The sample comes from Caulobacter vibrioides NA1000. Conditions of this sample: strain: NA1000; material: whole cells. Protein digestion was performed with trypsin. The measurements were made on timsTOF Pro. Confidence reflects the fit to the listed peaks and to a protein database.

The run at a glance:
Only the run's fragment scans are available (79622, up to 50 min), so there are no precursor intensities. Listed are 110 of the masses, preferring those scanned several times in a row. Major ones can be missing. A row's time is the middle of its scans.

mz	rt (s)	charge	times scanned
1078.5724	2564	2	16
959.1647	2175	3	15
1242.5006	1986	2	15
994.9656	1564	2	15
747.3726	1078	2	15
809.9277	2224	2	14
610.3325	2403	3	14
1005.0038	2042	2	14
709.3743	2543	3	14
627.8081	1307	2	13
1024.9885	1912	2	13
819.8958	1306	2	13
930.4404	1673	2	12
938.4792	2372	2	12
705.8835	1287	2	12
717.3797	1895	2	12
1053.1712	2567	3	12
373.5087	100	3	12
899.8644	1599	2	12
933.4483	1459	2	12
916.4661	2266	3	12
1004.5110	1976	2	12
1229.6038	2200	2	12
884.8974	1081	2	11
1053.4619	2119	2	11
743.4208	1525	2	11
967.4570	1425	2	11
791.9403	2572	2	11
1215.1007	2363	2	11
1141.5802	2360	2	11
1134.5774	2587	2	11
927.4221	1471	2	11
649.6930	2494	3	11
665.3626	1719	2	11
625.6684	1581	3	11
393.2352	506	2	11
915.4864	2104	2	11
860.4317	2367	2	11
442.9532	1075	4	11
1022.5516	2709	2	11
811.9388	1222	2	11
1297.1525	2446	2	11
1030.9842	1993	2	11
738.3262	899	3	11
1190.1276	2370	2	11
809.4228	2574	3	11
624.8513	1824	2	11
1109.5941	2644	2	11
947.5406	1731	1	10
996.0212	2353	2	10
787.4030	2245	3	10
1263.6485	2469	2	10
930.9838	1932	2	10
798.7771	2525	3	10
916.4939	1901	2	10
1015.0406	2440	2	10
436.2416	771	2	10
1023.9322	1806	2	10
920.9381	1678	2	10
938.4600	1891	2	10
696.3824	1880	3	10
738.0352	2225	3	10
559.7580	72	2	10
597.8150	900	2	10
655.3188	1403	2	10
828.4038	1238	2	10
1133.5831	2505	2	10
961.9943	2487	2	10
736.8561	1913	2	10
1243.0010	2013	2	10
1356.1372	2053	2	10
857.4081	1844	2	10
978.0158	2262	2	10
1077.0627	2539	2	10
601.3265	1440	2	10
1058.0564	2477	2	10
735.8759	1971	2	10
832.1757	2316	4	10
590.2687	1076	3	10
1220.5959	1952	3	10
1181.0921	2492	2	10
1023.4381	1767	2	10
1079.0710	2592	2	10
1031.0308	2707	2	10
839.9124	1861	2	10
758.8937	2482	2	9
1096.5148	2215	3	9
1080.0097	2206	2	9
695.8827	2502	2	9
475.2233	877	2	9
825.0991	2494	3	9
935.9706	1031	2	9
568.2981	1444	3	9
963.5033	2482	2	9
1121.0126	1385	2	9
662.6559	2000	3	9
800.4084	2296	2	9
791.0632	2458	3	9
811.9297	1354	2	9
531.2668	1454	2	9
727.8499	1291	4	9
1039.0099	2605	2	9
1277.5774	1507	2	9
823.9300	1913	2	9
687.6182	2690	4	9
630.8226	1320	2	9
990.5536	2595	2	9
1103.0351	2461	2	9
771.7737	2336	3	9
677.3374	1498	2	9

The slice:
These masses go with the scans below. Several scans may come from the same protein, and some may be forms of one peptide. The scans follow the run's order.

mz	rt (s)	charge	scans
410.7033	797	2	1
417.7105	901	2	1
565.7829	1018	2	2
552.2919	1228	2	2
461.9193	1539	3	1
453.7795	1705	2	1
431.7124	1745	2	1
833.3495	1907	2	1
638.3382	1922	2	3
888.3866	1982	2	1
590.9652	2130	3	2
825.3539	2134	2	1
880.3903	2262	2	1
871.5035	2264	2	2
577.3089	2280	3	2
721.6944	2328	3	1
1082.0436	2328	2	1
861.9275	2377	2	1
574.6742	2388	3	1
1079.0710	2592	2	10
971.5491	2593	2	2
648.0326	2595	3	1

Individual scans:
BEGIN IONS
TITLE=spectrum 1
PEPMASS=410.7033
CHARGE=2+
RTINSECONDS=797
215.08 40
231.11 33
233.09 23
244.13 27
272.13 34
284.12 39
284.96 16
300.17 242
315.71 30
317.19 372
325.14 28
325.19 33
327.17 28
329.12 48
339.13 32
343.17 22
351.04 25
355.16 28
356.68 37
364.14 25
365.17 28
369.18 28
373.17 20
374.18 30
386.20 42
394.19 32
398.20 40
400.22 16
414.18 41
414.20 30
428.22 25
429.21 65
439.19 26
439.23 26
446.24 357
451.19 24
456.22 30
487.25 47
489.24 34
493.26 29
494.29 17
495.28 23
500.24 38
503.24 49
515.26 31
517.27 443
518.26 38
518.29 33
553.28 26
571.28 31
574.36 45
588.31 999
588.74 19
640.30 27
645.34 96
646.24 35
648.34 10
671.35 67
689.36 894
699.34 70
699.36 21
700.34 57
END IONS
First choice: MTAAEAAR [0.99]
What each peak is: 588.31 (y6+), 689.36 (y7+), 517.27 (y5+), 317.19 (y3+), 446.24 (y4+), 300.17 (y3-NH3+), 671.35 (y7-H2O+), 429.21 (y4-NH3+), 215.08 (b2-H2O+), 500.24 (y5-NH3+), 571.28 (y6-NH3+), 428.22 (y4-H2O+), 233.09 (b2+), 373.17 (TAAE internal)

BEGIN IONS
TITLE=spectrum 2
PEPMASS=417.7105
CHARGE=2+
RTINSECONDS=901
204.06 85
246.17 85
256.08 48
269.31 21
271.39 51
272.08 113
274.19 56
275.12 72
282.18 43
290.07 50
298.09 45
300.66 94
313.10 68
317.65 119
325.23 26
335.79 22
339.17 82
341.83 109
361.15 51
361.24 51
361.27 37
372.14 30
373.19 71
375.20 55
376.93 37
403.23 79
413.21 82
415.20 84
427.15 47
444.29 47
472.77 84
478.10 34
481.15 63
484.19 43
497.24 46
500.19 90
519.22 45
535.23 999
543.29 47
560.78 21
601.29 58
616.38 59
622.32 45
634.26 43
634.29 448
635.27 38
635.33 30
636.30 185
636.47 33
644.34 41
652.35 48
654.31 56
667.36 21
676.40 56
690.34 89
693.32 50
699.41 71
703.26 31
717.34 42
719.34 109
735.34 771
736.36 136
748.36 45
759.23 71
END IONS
First choice: VTVC[+57.0215]EAR [0.95]
What each peak is: 535.23 (y4+), 735.34 (y6+), 634.29 (y5+), 317.65 (y5++), 375.20 (y3+), 361.15 (TVC[+57.0215] internal), 282.18 (b3-H2O+), 717.34 (y6-H2O+)

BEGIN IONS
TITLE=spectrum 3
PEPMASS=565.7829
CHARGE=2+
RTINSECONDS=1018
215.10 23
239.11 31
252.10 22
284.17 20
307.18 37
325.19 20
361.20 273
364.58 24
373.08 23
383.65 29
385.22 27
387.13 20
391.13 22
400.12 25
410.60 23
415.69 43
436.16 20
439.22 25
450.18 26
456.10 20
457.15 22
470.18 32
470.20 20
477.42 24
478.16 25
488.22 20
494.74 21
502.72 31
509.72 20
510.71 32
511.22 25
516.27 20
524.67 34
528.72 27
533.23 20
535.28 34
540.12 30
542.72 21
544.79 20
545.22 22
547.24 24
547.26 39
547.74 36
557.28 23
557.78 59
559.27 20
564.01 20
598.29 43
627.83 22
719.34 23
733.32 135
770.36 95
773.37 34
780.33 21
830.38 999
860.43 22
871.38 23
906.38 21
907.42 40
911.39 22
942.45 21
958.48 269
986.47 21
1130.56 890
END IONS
First choice: TAKPGEADWR [0.99]
What each peak is: 830.38 (y7+), 1130.56 (precursor+), 361.20 (y2+), 958.48 (y8+), 733.32 (y6+), 770.36 (b8+), 415.69 (y7++), 547.26 (y4+), 470.18 (PGEAD internal)

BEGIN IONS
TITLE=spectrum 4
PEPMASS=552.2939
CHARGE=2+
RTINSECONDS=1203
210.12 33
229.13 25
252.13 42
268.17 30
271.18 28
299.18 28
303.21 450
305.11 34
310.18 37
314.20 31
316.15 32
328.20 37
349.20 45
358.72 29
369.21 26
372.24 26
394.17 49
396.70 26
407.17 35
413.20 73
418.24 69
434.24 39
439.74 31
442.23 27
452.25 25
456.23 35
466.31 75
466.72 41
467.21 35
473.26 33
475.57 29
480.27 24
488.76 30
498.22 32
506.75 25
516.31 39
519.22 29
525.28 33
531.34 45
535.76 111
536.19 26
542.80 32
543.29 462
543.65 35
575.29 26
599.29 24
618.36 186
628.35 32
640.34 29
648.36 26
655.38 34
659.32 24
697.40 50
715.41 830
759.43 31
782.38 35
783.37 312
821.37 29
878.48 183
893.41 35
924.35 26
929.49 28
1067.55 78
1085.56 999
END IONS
First choice: QPYPSLDKR [0.99]
What each peak is: 715.41 (y6+), 543.29 (precursor-H2O++), 303.21 (y2+), 783.37 (b7-H2O+), 618.36 (y5+), 878.48 (y7+), 418.24 (y3+), 697.40 (y6-H2O+), 349.20 (y6-H2O++), 456.23 (b8-H2O++), 439.74 (y7++), 929.49 (b8+)

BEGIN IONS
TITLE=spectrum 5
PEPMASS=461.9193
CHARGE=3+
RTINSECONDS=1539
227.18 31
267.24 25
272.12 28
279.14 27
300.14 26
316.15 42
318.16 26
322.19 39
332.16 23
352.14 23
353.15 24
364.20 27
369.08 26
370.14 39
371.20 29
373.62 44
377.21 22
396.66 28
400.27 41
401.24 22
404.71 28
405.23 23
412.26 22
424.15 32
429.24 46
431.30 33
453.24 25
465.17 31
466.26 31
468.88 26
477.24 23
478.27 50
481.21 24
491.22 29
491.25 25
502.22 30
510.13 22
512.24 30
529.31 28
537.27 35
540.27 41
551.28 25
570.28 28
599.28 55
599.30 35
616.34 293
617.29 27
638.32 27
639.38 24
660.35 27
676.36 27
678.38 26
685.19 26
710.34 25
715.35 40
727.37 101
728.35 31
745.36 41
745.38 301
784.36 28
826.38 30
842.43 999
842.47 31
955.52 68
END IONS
First choice: LLSDIPESERPK [0.99]
What each peak is: 842.43 (y7+), 745.38 (y6+), 616.34 (y5+), 727.37 (y6-H2O+), 955.52 (y8+), 599.28 (PESER internal), 478.27 (y8++), 429.24 (b4+), 316.15 (LSD internal), 227.18 (b2+), 728.35 (y6-NH3+), 529.31 (y4+), 570.28 (y10-H2O++), 401.24 (a4+)

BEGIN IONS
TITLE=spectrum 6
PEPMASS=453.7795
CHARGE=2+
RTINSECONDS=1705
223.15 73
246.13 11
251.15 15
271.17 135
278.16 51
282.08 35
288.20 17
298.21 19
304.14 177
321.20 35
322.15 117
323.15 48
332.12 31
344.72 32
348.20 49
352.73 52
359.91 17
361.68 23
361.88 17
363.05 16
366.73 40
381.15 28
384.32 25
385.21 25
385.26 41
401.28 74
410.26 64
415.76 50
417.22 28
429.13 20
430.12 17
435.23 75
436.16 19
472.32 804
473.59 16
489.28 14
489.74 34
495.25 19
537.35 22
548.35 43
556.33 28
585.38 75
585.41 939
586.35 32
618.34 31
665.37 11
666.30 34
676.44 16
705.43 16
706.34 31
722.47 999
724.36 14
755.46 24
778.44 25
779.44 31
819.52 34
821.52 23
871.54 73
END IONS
First choice: SPHIALLR [0.99]
What each peak is: 722.47 (y6+), 585.41 (y5+), 472.32 (y4+), 304.14 (b3-H2O+), 271.17 (y2-NH3+), 322.15 (b3+), 435.23 (b4+), 410.26 (y7++), 348.20 (PHI internal), 819.52 (y7+), 288.20 (y2+)

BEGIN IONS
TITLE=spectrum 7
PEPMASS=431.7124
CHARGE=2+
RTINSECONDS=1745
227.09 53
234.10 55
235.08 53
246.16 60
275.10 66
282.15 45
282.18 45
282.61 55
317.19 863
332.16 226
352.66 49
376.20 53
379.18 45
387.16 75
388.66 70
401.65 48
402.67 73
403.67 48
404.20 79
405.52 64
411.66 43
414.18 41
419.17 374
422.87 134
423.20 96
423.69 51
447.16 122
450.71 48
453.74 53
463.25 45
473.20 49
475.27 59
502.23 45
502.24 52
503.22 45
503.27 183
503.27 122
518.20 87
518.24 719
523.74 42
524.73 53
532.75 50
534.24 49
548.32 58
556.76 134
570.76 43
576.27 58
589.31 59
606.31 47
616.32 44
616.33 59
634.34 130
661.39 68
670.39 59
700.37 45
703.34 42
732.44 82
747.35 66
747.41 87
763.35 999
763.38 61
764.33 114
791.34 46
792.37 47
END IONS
First choice: [+42.0106]-MTAAEAAR [0.65]
What each peak is: 317.19 (y3+), 275.10 (b2+), 246.16 (y2+)

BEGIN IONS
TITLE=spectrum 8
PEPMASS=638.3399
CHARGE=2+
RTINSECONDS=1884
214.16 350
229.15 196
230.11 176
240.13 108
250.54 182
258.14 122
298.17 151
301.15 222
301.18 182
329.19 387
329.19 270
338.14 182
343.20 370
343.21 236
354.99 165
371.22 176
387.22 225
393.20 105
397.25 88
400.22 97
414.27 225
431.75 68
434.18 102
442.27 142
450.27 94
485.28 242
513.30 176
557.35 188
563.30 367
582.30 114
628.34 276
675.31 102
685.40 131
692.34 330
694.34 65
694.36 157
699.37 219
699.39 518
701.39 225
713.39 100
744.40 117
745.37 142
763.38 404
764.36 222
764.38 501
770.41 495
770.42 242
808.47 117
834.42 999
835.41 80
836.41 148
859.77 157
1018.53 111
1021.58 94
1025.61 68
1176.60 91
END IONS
First choice: VSAAIAAEIGAM[+15.9949]R [0.99]
What each peak is: 834.42 (y8+), 763.38 (y7+), 329.19 (b4+), 343.20 (SAAI internal), 563.30 (y5+), 692.34 (y6+), 628.34 (y6-CH4SO+), 329.19 (y3-CH4SO+), 770.42 (y8-CH4SO+), 414.27 (a5+), 230.11 (SAA internal), 513.30 (b6+), 442.27 (b5+), 745.37 (y7-H2O+), 258.14 (b3+), 808.47 (b9-H2O+), 1018.53 (y10+), 240.13 (b3-H2O+), 393.20 (y3+), 675.31 (y6-NH3+), 713.39 (b8+), 1176.60 (y12+)

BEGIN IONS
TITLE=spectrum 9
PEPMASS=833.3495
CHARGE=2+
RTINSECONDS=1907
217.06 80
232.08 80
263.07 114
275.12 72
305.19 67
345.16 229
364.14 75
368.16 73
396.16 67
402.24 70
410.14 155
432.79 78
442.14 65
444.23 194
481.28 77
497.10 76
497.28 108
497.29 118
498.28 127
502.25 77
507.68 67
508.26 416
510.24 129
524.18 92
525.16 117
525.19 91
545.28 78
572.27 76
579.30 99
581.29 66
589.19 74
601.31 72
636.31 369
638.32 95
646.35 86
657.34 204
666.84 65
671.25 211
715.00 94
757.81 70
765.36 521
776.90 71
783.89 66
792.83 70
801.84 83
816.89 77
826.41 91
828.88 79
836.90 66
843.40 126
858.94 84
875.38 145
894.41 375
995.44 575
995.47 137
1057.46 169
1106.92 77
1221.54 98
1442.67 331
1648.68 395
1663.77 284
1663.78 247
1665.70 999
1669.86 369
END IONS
First choice: M[+15.9949]DFNFTEEQSM[+15.9949]VR [0.99]
What each peak is: 995.44 (y8+), 765.36 (y6+), 508.26 (y4+), 894.41 (y7+), 636.31 (y5+), 671.25 (b5+), 410.14 (b3+), 510.24 (FNFT internal), 263.07 (b2+), 524.18 (b4+)

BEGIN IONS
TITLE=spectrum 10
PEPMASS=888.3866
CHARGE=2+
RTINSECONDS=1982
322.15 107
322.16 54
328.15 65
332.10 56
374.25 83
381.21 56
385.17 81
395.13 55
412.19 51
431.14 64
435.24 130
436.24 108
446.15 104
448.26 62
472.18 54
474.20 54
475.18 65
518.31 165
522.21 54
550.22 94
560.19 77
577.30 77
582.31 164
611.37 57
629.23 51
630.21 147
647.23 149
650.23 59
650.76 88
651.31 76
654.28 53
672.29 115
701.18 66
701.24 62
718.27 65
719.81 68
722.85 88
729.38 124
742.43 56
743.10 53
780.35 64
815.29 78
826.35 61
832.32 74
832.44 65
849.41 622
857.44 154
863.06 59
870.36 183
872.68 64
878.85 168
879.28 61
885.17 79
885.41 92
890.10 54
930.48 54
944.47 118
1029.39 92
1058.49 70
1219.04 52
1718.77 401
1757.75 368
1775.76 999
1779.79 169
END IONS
First choice: SEDNNSANSQFFLM[+15.9949]R [0.99]
What each peak is: 1775.76 (precursor+), 518.31 (y4-CH4SO+), 582.31 (y4+), 857.44 (y6+), 647.23 (b6+), 630.21 (b6-NH3+), 435.24 (y3+), 729.38 (y5+), 944.47 (y7+), 446.15 (b4+), 1029.39 (b10-H2O+), 722.85 (y12++), 815.29 (b8-NH3+), 560.19 (b5+), 832.32 (b8+), 718.27 (b7+), 780.35 (y13++), 701.24 (b7-NH3+), 322.16 (y2+)

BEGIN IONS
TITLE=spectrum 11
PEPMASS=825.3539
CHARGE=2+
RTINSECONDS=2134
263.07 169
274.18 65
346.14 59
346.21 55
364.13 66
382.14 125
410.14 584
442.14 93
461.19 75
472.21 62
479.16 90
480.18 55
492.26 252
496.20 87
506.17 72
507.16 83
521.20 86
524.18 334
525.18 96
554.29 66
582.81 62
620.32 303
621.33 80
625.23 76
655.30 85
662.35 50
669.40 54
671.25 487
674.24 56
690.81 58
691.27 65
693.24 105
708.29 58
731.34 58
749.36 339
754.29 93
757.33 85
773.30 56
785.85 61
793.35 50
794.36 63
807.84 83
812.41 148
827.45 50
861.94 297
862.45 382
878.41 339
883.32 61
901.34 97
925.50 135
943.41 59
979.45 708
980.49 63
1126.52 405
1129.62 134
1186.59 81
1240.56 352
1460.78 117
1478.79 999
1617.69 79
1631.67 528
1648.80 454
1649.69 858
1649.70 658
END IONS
Compared with scan 9, the neutral mass is about 15.99 Da lighter. Recurring here: that scan's b2+, b3+, b4+ and b5+. Shifted by that mass: that scan's y4+ to 492.26, y5+ to 620.32, y6+ to 749.36, y7+ to 878.41, y8+ to 979.45.
First choice: M[+15.9949]DFNFTEEQSMVR [0.99]
What each peak is: 1649.69 (precursor+), 979.45 (y8+), 410.14 (b3+), 671.25 (b5+), 1126.52 (y9+), 1240.56 (y10+), 749.36 (y6+), 878.41 (y7+), 524.18 (b4+), 620.32 (y5+), 492.26 (y4+), 263.07 (b2+), 382.14 (a3+), 901.34 (b7+), 754.29 (b6-H2O+), 507.16 (b4-NH3+), 506.17 (b4-H2O+), 274.18 (y2+), 883.32 (b7-H2O+), 708.29 (b6-CH4SO+), 731.34 (y6-H2O+), 793.35 (precursor-CH4SO++)

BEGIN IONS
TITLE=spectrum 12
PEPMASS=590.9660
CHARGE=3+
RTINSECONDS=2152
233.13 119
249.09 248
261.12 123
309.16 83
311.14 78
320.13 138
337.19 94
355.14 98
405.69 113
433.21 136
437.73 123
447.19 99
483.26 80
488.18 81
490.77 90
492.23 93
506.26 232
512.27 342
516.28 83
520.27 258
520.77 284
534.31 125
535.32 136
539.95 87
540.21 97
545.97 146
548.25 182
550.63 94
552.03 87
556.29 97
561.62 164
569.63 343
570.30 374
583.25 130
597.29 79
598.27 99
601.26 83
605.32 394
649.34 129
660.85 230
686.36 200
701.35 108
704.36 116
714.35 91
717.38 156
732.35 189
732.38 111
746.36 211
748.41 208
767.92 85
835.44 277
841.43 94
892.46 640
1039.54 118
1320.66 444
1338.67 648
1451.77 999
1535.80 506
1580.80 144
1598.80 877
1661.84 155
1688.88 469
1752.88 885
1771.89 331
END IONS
First choice: ATM[+15.9949]IEGLFGSVDHHLK [0.99]
What each peak is: 1451.77 (y13+), 1598.80 (y14+), 1338.67 (y12+), 892.46 (y8+), 1320.66 (y12-H2O+), 605.32 (y11++), 569.63 (precursor-CH4SO+++), 520.77 (y9++ isotope), 835.44 (y7+), 520.27 (y9++), 249.09 (TM[+15.9949] internal), 660.85 (y12-H2O++), 748.41 (y6+), 732.35 (b7+), 717.38 (y13-H2O++), 1580.80 (y14-H2O+), 320.13 (b3+), 433.21 (b4+), 649.34 (y5+), 534.31 (y4+), 437.73 (y8-H2O++), 1039.54 (y9+), 447.19 (M[+15.9949]IEG internal), 841.43 (y15-H2O++), 714.35 (b7-H2O+), 601.26 (b6-H2O+)

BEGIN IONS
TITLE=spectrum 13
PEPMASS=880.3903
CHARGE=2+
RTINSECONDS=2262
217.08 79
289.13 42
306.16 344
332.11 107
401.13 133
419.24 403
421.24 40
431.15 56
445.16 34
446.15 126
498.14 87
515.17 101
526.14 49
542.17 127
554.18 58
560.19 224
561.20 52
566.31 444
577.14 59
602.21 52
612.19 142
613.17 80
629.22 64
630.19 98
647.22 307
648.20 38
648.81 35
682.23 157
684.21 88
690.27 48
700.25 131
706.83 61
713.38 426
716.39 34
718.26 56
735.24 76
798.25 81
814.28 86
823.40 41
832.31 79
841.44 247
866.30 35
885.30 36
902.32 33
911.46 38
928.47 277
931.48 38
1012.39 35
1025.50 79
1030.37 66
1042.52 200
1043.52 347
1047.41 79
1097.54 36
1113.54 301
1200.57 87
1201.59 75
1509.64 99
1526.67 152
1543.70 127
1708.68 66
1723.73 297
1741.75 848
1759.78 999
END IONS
Against scan 10, the neutral mass is about 15.99 Da lighter. Recurring here: scan 10's b4+, b5+, b6+, b7+ and b8+. Shifted by that mass: scan 10's y2+ to 306.16, y3+ to 419.24, y4+ to 566.31, y5+ to 713.38, y6+ to 841.44.
First choice: SEDNNSANSQFFLMR [0.99]
What each peak is: 1759.78 (precursor+), 566.31 (y4+), 713.38 (y5+), 419.24 (y3+), 306.16 (y2+), 647.22 (b6+), 1113.54 (y9+), 928.47 (y7+), 841.44 (y6+), 560.19 (b5+), 1042.52 (y8+), 1526.67 (y13-NH3+), 700.25 (b7-H2O+), 1543.70 (y13+), 446.15 (b4+), 332.11 (b3+), 630.19 (b6-NH3+), 1200.57 (y10+), 814.28 (b8-H2O+), 1047.41 (b10+), 217.08 (b2+), 832.31 (b8+), 1025.50 (y8-NH3+), 1030.37 (b10-NH3+), 629.22 (b6-H2O+), 431.15 (DNNS internal), 718.26 (b7+), 690.27 (a7+), 289.13 (y2-NH3+), 648.81 (y11-H2O++), 902.32 (b9-NH3+)

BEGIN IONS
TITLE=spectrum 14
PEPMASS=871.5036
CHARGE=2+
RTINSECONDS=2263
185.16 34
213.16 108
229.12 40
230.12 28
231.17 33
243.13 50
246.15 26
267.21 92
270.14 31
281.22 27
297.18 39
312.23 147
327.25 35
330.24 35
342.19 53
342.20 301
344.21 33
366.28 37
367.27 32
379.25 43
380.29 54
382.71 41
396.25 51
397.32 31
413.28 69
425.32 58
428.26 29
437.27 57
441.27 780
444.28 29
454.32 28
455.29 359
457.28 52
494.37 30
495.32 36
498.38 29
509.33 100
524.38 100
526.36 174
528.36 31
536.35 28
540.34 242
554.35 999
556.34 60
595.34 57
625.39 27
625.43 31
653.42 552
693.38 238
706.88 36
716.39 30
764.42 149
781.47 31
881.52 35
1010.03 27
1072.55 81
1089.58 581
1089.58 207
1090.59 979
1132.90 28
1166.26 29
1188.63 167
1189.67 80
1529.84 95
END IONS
First choice: VLVELVPEVAPNHVAR [0.99]
What each peak is: 554.35 (b5+), 441.27 (b4+), 653.42 (b6+), 455.29 (LVEL internal), 342.20 (LVE internal), 693.38 (y6+), 1089.58 (y10+), 526.36 (a5+), 1188.63 (y11+), 764.42 (y7+), 312.23 (b3+), 213.16 (b2+), 1529.84 (y14+), 1072.55 (y10-NH3+), 413.28 (a4+), 706.88 (y13-H2O++), 246.15 (y2+)

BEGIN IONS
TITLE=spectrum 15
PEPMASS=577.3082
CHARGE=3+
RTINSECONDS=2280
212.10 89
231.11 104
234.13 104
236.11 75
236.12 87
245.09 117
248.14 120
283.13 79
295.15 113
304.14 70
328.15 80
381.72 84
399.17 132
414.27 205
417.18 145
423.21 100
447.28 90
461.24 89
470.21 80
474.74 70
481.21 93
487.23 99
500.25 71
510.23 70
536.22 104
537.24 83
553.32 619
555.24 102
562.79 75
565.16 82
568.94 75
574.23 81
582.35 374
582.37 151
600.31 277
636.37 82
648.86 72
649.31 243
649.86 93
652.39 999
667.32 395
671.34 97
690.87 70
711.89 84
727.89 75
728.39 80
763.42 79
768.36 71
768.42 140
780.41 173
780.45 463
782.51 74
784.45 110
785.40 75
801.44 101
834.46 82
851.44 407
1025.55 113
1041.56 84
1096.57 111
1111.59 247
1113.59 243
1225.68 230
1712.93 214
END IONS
First choice: QFGTAIANFQVLQHR [0.99]
What each peak is: 652.39 (y5+), 553.32 (y4+), 780.45 (y6+), 600.31 (b6-H2O+), 1225.68 (y10+), 417.18 (b4-NH3+), 248.14 (a2+), 295.15 (y2-NH3+), 801.44 (y14++), 423.21 (y3-NH3+), 487.23 (b5-H2O+), 671.34 (b7-H2O+), 1041.56 (y8+), 728.39 (y13++ isotope), 763.42 (y6-NH3+), 727.89 (y13++), 785.40 (b8-H2O+), 648.86 (y11++), 690.87 (y12-NH3++)

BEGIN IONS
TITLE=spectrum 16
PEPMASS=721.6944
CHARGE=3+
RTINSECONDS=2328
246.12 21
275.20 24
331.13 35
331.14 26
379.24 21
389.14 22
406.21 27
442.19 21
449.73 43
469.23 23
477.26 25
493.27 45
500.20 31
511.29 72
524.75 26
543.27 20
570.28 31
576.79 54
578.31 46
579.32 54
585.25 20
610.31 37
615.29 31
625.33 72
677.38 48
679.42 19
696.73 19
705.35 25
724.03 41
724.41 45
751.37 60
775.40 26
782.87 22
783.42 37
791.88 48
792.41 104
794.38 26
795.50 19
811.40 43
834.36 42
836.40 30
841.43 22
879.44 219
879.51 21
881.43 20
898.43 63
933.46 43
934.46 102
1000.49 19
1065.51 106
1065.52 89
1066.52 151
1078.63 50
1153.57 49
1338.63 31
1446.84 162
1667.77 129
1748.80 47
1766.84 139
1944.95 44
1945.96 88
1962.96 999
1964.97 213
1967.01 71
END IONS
First choice: SLPVVSQNWSWSDVTSDKK [0.99]
What each peak is: 1962.96 (y17+), 879.44 (y8+), 1766.84 (y15+), 1667.77 (y14+), 792.41 (y7+), 1065.52 (y9+), 1945.96 (y17-NH3+), 511.29 (PVVSQ internal), 625.33 (PVVSQN internal), 677.38 (y6+), 1748.80 (y15-H2O+), 578.31 (y5+), 1944.95 (y17-H2O+), 933.46 (y16++), 1338.63 (y11+), 524.75 (y9-NH3++), 477.26 (y4+), 389.14 (WSD internal), 379.24 (b4-H2O+)

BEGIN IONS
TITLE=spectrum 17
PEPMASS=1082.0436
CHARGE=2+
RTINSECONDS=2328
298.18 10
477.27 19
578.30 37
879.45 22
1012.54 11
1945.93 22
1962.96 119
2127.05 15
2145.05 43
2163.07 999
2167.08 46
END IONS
The same neutral mass as scan 16, at another charge and at about the same time. Shared peaks include scan 16's y4+, y5+, y8+ and y17+.
First choice: SLPVVSQNWSWSDVTSDKK [0.90]
What each peak is: 2163.07 (precursor+), 1962.96 (y17+), 578.30 (y5+), 1945.93 (y17-NH3+), 879.45 (y8+), 477.27 (y4+), 298.18 (b3+)

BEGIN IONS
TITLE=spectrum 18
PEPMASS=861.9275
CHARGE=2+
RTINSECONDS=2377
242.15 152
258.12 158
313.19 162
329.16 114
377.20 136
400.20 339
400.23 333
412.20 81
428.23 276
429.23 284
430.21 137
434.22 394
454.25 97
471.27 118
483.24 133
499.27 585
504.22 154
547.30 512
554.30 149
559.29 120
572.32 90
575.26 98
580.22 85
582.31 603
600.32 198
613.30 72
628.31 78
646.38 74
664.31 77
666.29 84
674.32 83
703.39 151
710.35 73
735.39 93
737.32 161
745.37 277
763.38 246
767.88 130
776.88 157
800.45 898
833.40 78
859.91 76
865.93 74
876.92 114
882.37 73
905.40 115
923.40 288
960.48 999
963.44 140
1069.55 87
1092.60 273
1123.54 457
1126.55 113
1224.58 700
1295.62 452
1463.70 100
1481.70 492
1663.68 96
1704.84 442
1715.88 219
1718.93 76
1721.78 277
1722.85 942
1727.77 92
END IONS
First choice: VAAWATYC[+57.0215]PGVIGMAR [0.99]
What each peak is: 960.48 (y9+), 1722.85 (precursor+), 800.45 (y8+), 1224.58 (y11+), 582.31 (b6-H2O+), 499.27 (b5+), 547.30 (y5+), 1481.70 (y13+), 1123.54 (y10+), 1295.62 (y12+), 434.22 (y4+), 400.20 (AAWA internal), 400.23 (a4+), 923.40 (b8+), 745.37 (b7-H2O+), 428.23 (b4+), 763.38 (b7+), 600.32 (b6+), 258.12 (AW internal), 776.88 (y14++), 242.15 (b3+), 703.39 (y7+), 430.21 (AWAT internal), 377.20 (y3+), 767.88 (y14-H2O++), 471.27 (a5+), 905.40 (b8-H2O+), 329.16 (AAW internal), 1463.70 (y13-H2O+), 735.39 (a7+), 572.32 (a6+), 646.38 (y6+)

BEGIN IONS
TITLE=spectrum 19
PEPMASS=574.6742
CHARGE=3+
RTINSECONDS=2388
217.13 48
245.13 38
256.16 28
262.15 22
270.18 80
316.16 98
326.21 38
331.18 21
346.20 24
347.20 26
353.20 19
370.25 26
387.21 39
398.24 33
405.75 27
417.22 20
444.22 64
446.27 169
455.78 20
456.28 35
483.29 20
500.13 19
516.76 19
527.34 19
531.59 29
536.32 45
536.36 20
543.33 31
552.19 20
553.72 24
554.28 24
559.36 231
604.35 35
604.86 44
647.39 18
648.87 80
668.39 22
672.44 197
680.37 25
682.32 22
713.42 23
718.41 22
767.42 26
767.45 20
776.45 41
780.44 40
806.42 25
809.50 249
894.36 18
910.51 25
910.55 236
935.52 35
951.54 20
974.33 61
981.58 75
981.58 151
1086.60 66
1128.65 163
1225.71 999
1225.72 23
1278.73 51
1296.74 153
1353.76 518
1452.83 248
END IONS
First choice: AVVVGAPFATHLIVTAR [0.99]
What each peak is: 1225.71 (y11+), 1353.76 (y13+), 809.50 (y7+), 1452.83 (y14+), 910.55 (y8+), 559.36 (y5+), 672.44 (y6+), 446.27 (y4+), 1128.65 (y10+), 1296.74 (y12+), 981.58 (y9+), 648.87 (y12++), 270.18 (b3+), 1278.73 (y12-H2O+), 776.45 (y15++), 604.35 (y11-H2O++), 256.16 (VVG internal), 718.41 (y14-NH3++), 668.39 (y13-H2O++), 767.45 (y15-H2O++), 455.78 (y8++)

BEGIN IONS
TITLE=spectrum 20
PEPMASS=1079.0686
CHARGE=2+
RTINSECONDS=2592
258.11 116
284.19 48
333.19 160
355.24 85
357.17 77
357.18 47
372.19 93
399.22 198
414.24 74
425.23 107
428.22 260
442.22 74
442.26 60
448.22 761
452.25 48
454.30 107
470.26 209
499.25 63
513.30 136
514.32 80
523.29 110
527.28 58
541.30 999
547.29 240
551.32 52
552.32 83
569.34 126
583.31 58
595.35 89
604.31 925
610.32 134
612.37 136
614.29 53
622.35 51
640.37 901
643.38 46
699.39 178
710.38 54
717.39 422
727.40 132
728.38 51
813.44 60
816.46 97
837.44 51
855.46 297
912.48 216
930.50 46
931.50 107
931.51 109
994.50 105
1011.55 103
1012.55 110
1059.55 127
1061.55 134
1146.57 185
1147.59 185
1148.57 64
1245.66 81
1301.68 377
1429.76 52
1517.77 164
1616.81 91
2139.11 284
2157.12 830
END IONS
First choice: not identified
Seems to contain ions of: AVADALVSQGVSQNVLGVDWK, 2+, precursor 1078.57. Ions: 333.19 (y2+), 428.22 (b5+), 448.22 (y3+), 541.30 (b6+), 547.29 (y4+), 604.31 (y5+), 640.37 (b7+), 717.39 (y6+), 727.40 (b8+), 816.46 (y7+), 855.46 (b9+), 912.48 (b10+), 930.50 (y8+), 1011.55 (b11+), 1301.68 (y12+)

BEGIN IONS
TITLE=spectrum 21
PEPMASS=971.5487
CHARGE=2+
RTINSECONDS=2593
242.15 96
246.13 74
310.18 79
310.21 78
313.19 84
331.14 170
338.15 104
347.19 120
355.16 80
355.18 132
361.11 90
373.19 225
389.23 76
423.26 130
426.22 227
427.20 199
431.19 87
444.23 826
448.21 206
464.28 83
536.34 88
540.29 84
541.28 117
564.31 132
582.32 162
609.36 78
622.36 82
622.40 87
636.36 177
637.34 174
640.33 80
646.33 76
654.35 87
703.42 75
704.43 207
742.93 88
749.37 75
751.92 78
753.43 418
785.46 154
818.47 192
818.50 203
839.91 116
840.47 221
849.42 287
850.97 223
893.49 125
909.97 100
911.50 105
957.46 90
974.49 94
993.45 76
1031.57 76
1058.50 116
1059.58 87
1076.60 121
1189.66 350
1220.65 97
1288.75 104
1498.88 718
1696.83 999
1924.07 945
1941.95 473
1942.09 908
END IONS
First choice: QIMAPIVSANVNPALLYK [0.99]
What each peak is: 1942.09 (precursor+), 444.23 (b4+), 1498.88 (y14+), 753.43 (b7+), 1189.66 (y11+), 426.22 (b4-H2O+), 373.19 (b3+), 850.97 (y16++), 840.47 (b8+), 704.43 (y6+), 427.20 (b4-NH3+), 818.47 (y7+), 636.36 (b6-H2O+), 637.34 (b6-NH3+), 582.32 (PIVSAN internal), 785.46 (y15++), 355.18 (b3-H2O+), 423.26 (y3+), 893.49 (b9-H2O+), 541.28 (b5+), 911.50 (b9+), 1288.75 (y12+), 1220.65 (b12-H2O+), 242.15 (b2+), 536.34 (y4+), 654.35 (b6+), 310.18 (y2+), 1031.57 (y9+)

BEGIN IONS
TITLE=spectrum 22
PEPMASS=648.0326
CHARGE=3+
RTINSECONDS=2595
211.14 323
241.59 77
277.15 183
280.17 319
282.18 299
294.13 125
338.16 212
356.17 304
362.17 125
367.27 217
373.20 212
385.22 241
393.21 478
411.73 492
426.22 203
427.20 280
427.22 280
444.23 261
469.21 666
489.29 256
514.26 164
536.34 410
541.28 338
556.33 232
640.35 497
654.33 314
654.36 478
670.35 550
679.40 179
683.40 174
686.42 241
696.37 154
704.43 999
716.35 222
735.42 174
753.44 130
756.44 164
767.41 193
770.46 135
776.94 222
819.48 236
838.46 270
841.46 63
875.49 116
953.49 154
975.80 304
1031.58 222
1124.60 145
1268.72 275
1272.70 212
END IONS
The same neutral mass as scan 21, in a different charge state and at about the same time. Recurring here: that scan's b3+, b4+, b5+, b6+, b7+, y4+, y6+ and y9+.
First choice: QIMAPIVSANVNPALLYK [0.99]
What each peak is: 704.43 (y6+), 654.36 (b6+), 536.34 (y4+), 541.28 (b5+), 356.17 (b3-NH3+), 282.18 (API internal), 427.20 (b4-NH3+), 444.23 (b4+), 776.94 (y15-NH3++), 1031.58 (y9+), 373.20 (b3+), 426.22 (b4-H2O+), 735.42 (b7-H2O+), 1124.60 (b11+), 753.44 (b7+)

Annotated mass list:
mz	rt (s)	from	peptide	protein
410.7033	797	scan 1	MTAAEAAR	Organic solvent resistance transport system permease (A0A0H3CEF2)
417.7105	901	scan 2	VTVC[+57.0215]EAR	Pyridine nucleotide-disulfide oxidoreductase domain-containing protein 2 (A0A0H3CEC1)
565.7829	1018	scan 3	TAKPGEADWR	peptidylprolyl isomerase (A0A0H3C747)
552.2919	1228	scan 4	QPYPSLDKR	peptidylprolyl isomerase (A0A0H3C747)
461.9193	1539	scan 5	LLSDIPESERPK	peptidylprolyl isomerase (A0A0H3C747)
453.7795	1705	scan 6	SPHIALLR	DUF1697 domain-containing protein (A0A0H3C982)
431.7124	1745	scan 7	[+42.0106]-MTAAEAAR (uncertain)	Organic solvent resistance transport system permease (A0A0H3CEF2), if the peptide is right
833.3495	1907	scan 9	M[+15.9949]DFNFTEEQSM[+15.9949]VR	Acyl-CoA dehydrogenase, short-chain specific (A0A0H3C7X5)
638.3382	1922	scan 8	VSAAIAAEIGAM[+15.9949]R	Organic solvent resistance transport system permease (A0A0H3CEF2)
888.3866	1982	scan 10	SEDNNSANSQFFLM[+15.9949]R	peptidylprolyl isomerase (A0A0H3C747)
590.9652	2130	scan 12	ATM[+15.9949]IEGLFGSVDHHLK	Acyl-CoA dehydrogenase, short-chain specific (A0A0H3C7X5)
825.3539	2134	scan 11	M[+15.9949]DFNFTEEQSMVR	Acyl-CoA dehydrogenase, short-chain specific (A0A0H3C7X5)
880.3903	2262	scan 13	SEDNNSANSQFFLMR	peptidylprolyl isomerase (A0A0H3C747)
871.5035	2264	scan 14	VLVELVPEVAPNHVAR	peptidylprolyl isomerase (A0A0H3C747)
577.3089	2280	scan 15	QFGTAIANFQVLQHR	Acyl-CoA dehydrogenase, short-chain specific (A0A0H3C7X5)
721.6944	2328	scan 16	SLPVVSQNWSWSDVTSDKK	peptidylprolyl isomerase (A0A0H3C747)
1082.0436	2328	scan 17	SLPVVSQNWSWSDVTSDKK	peptidylprolyl isomerase (A0A0H3C747)
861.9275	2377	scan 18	VAAWATYC[+57.0215]PGVIGMAR	peptidylprolyl isomerase (A0A0H3C747)
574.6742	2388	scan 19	AVVVGAPFATHLIVTAR	Acyl-CoA dehydrogenase, short-chain specific (A0A0H3C7X5)
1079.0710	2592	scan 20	not assigned	-
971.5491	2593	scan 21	QIMAPIVSANVNPALLYK	Pyridine nucleotide-disulfide oxidoreductase domain-containing protein 2 (A0A0H3CEC1)
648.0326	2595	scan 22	QIMAPIVSANVNPALLYK	Pyridine nucleotide-disulfide oxidoreductase domain-containing protein 2 (A0A0H3CEC1)

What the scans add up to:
- Scans 1 and 8: 2 peptides of Organic solvent resistance transport system permease (CCNA_03809, A0A0H3CEF2). These scans cover residues 1-8 and 121-133 of its 269 residues. Scan 7 may belong here too.
- Scans 2, 21 and 22: 2 peptides of Pyridine nucleotide-disulfide oxidoreductase domain-containing protein 2 (CCNA_03221, A0A0H3CEC1). These scans cover residues 32-38 and 289-306 of its 543 residues.
- Scans 3, 4, 5, 10, 13, 14, 16, 17 and 18: 7 peptides of peptidylprolyl isomerase (CCNA_01654, A0A0H3C747). These scans cover residues 27-36, 53-68, 140-198 and 233-244 of its 282 residues.
- Scans 9, 11, 12, 15 and 19: 4 peptides of Acyl-CoA dehydrogenase, short-chain specific (CCNA_01369, A0A0H3C7X5). These scans cover residues 1-13, 155-171, 266-280 and 353-368 of its 379 residues.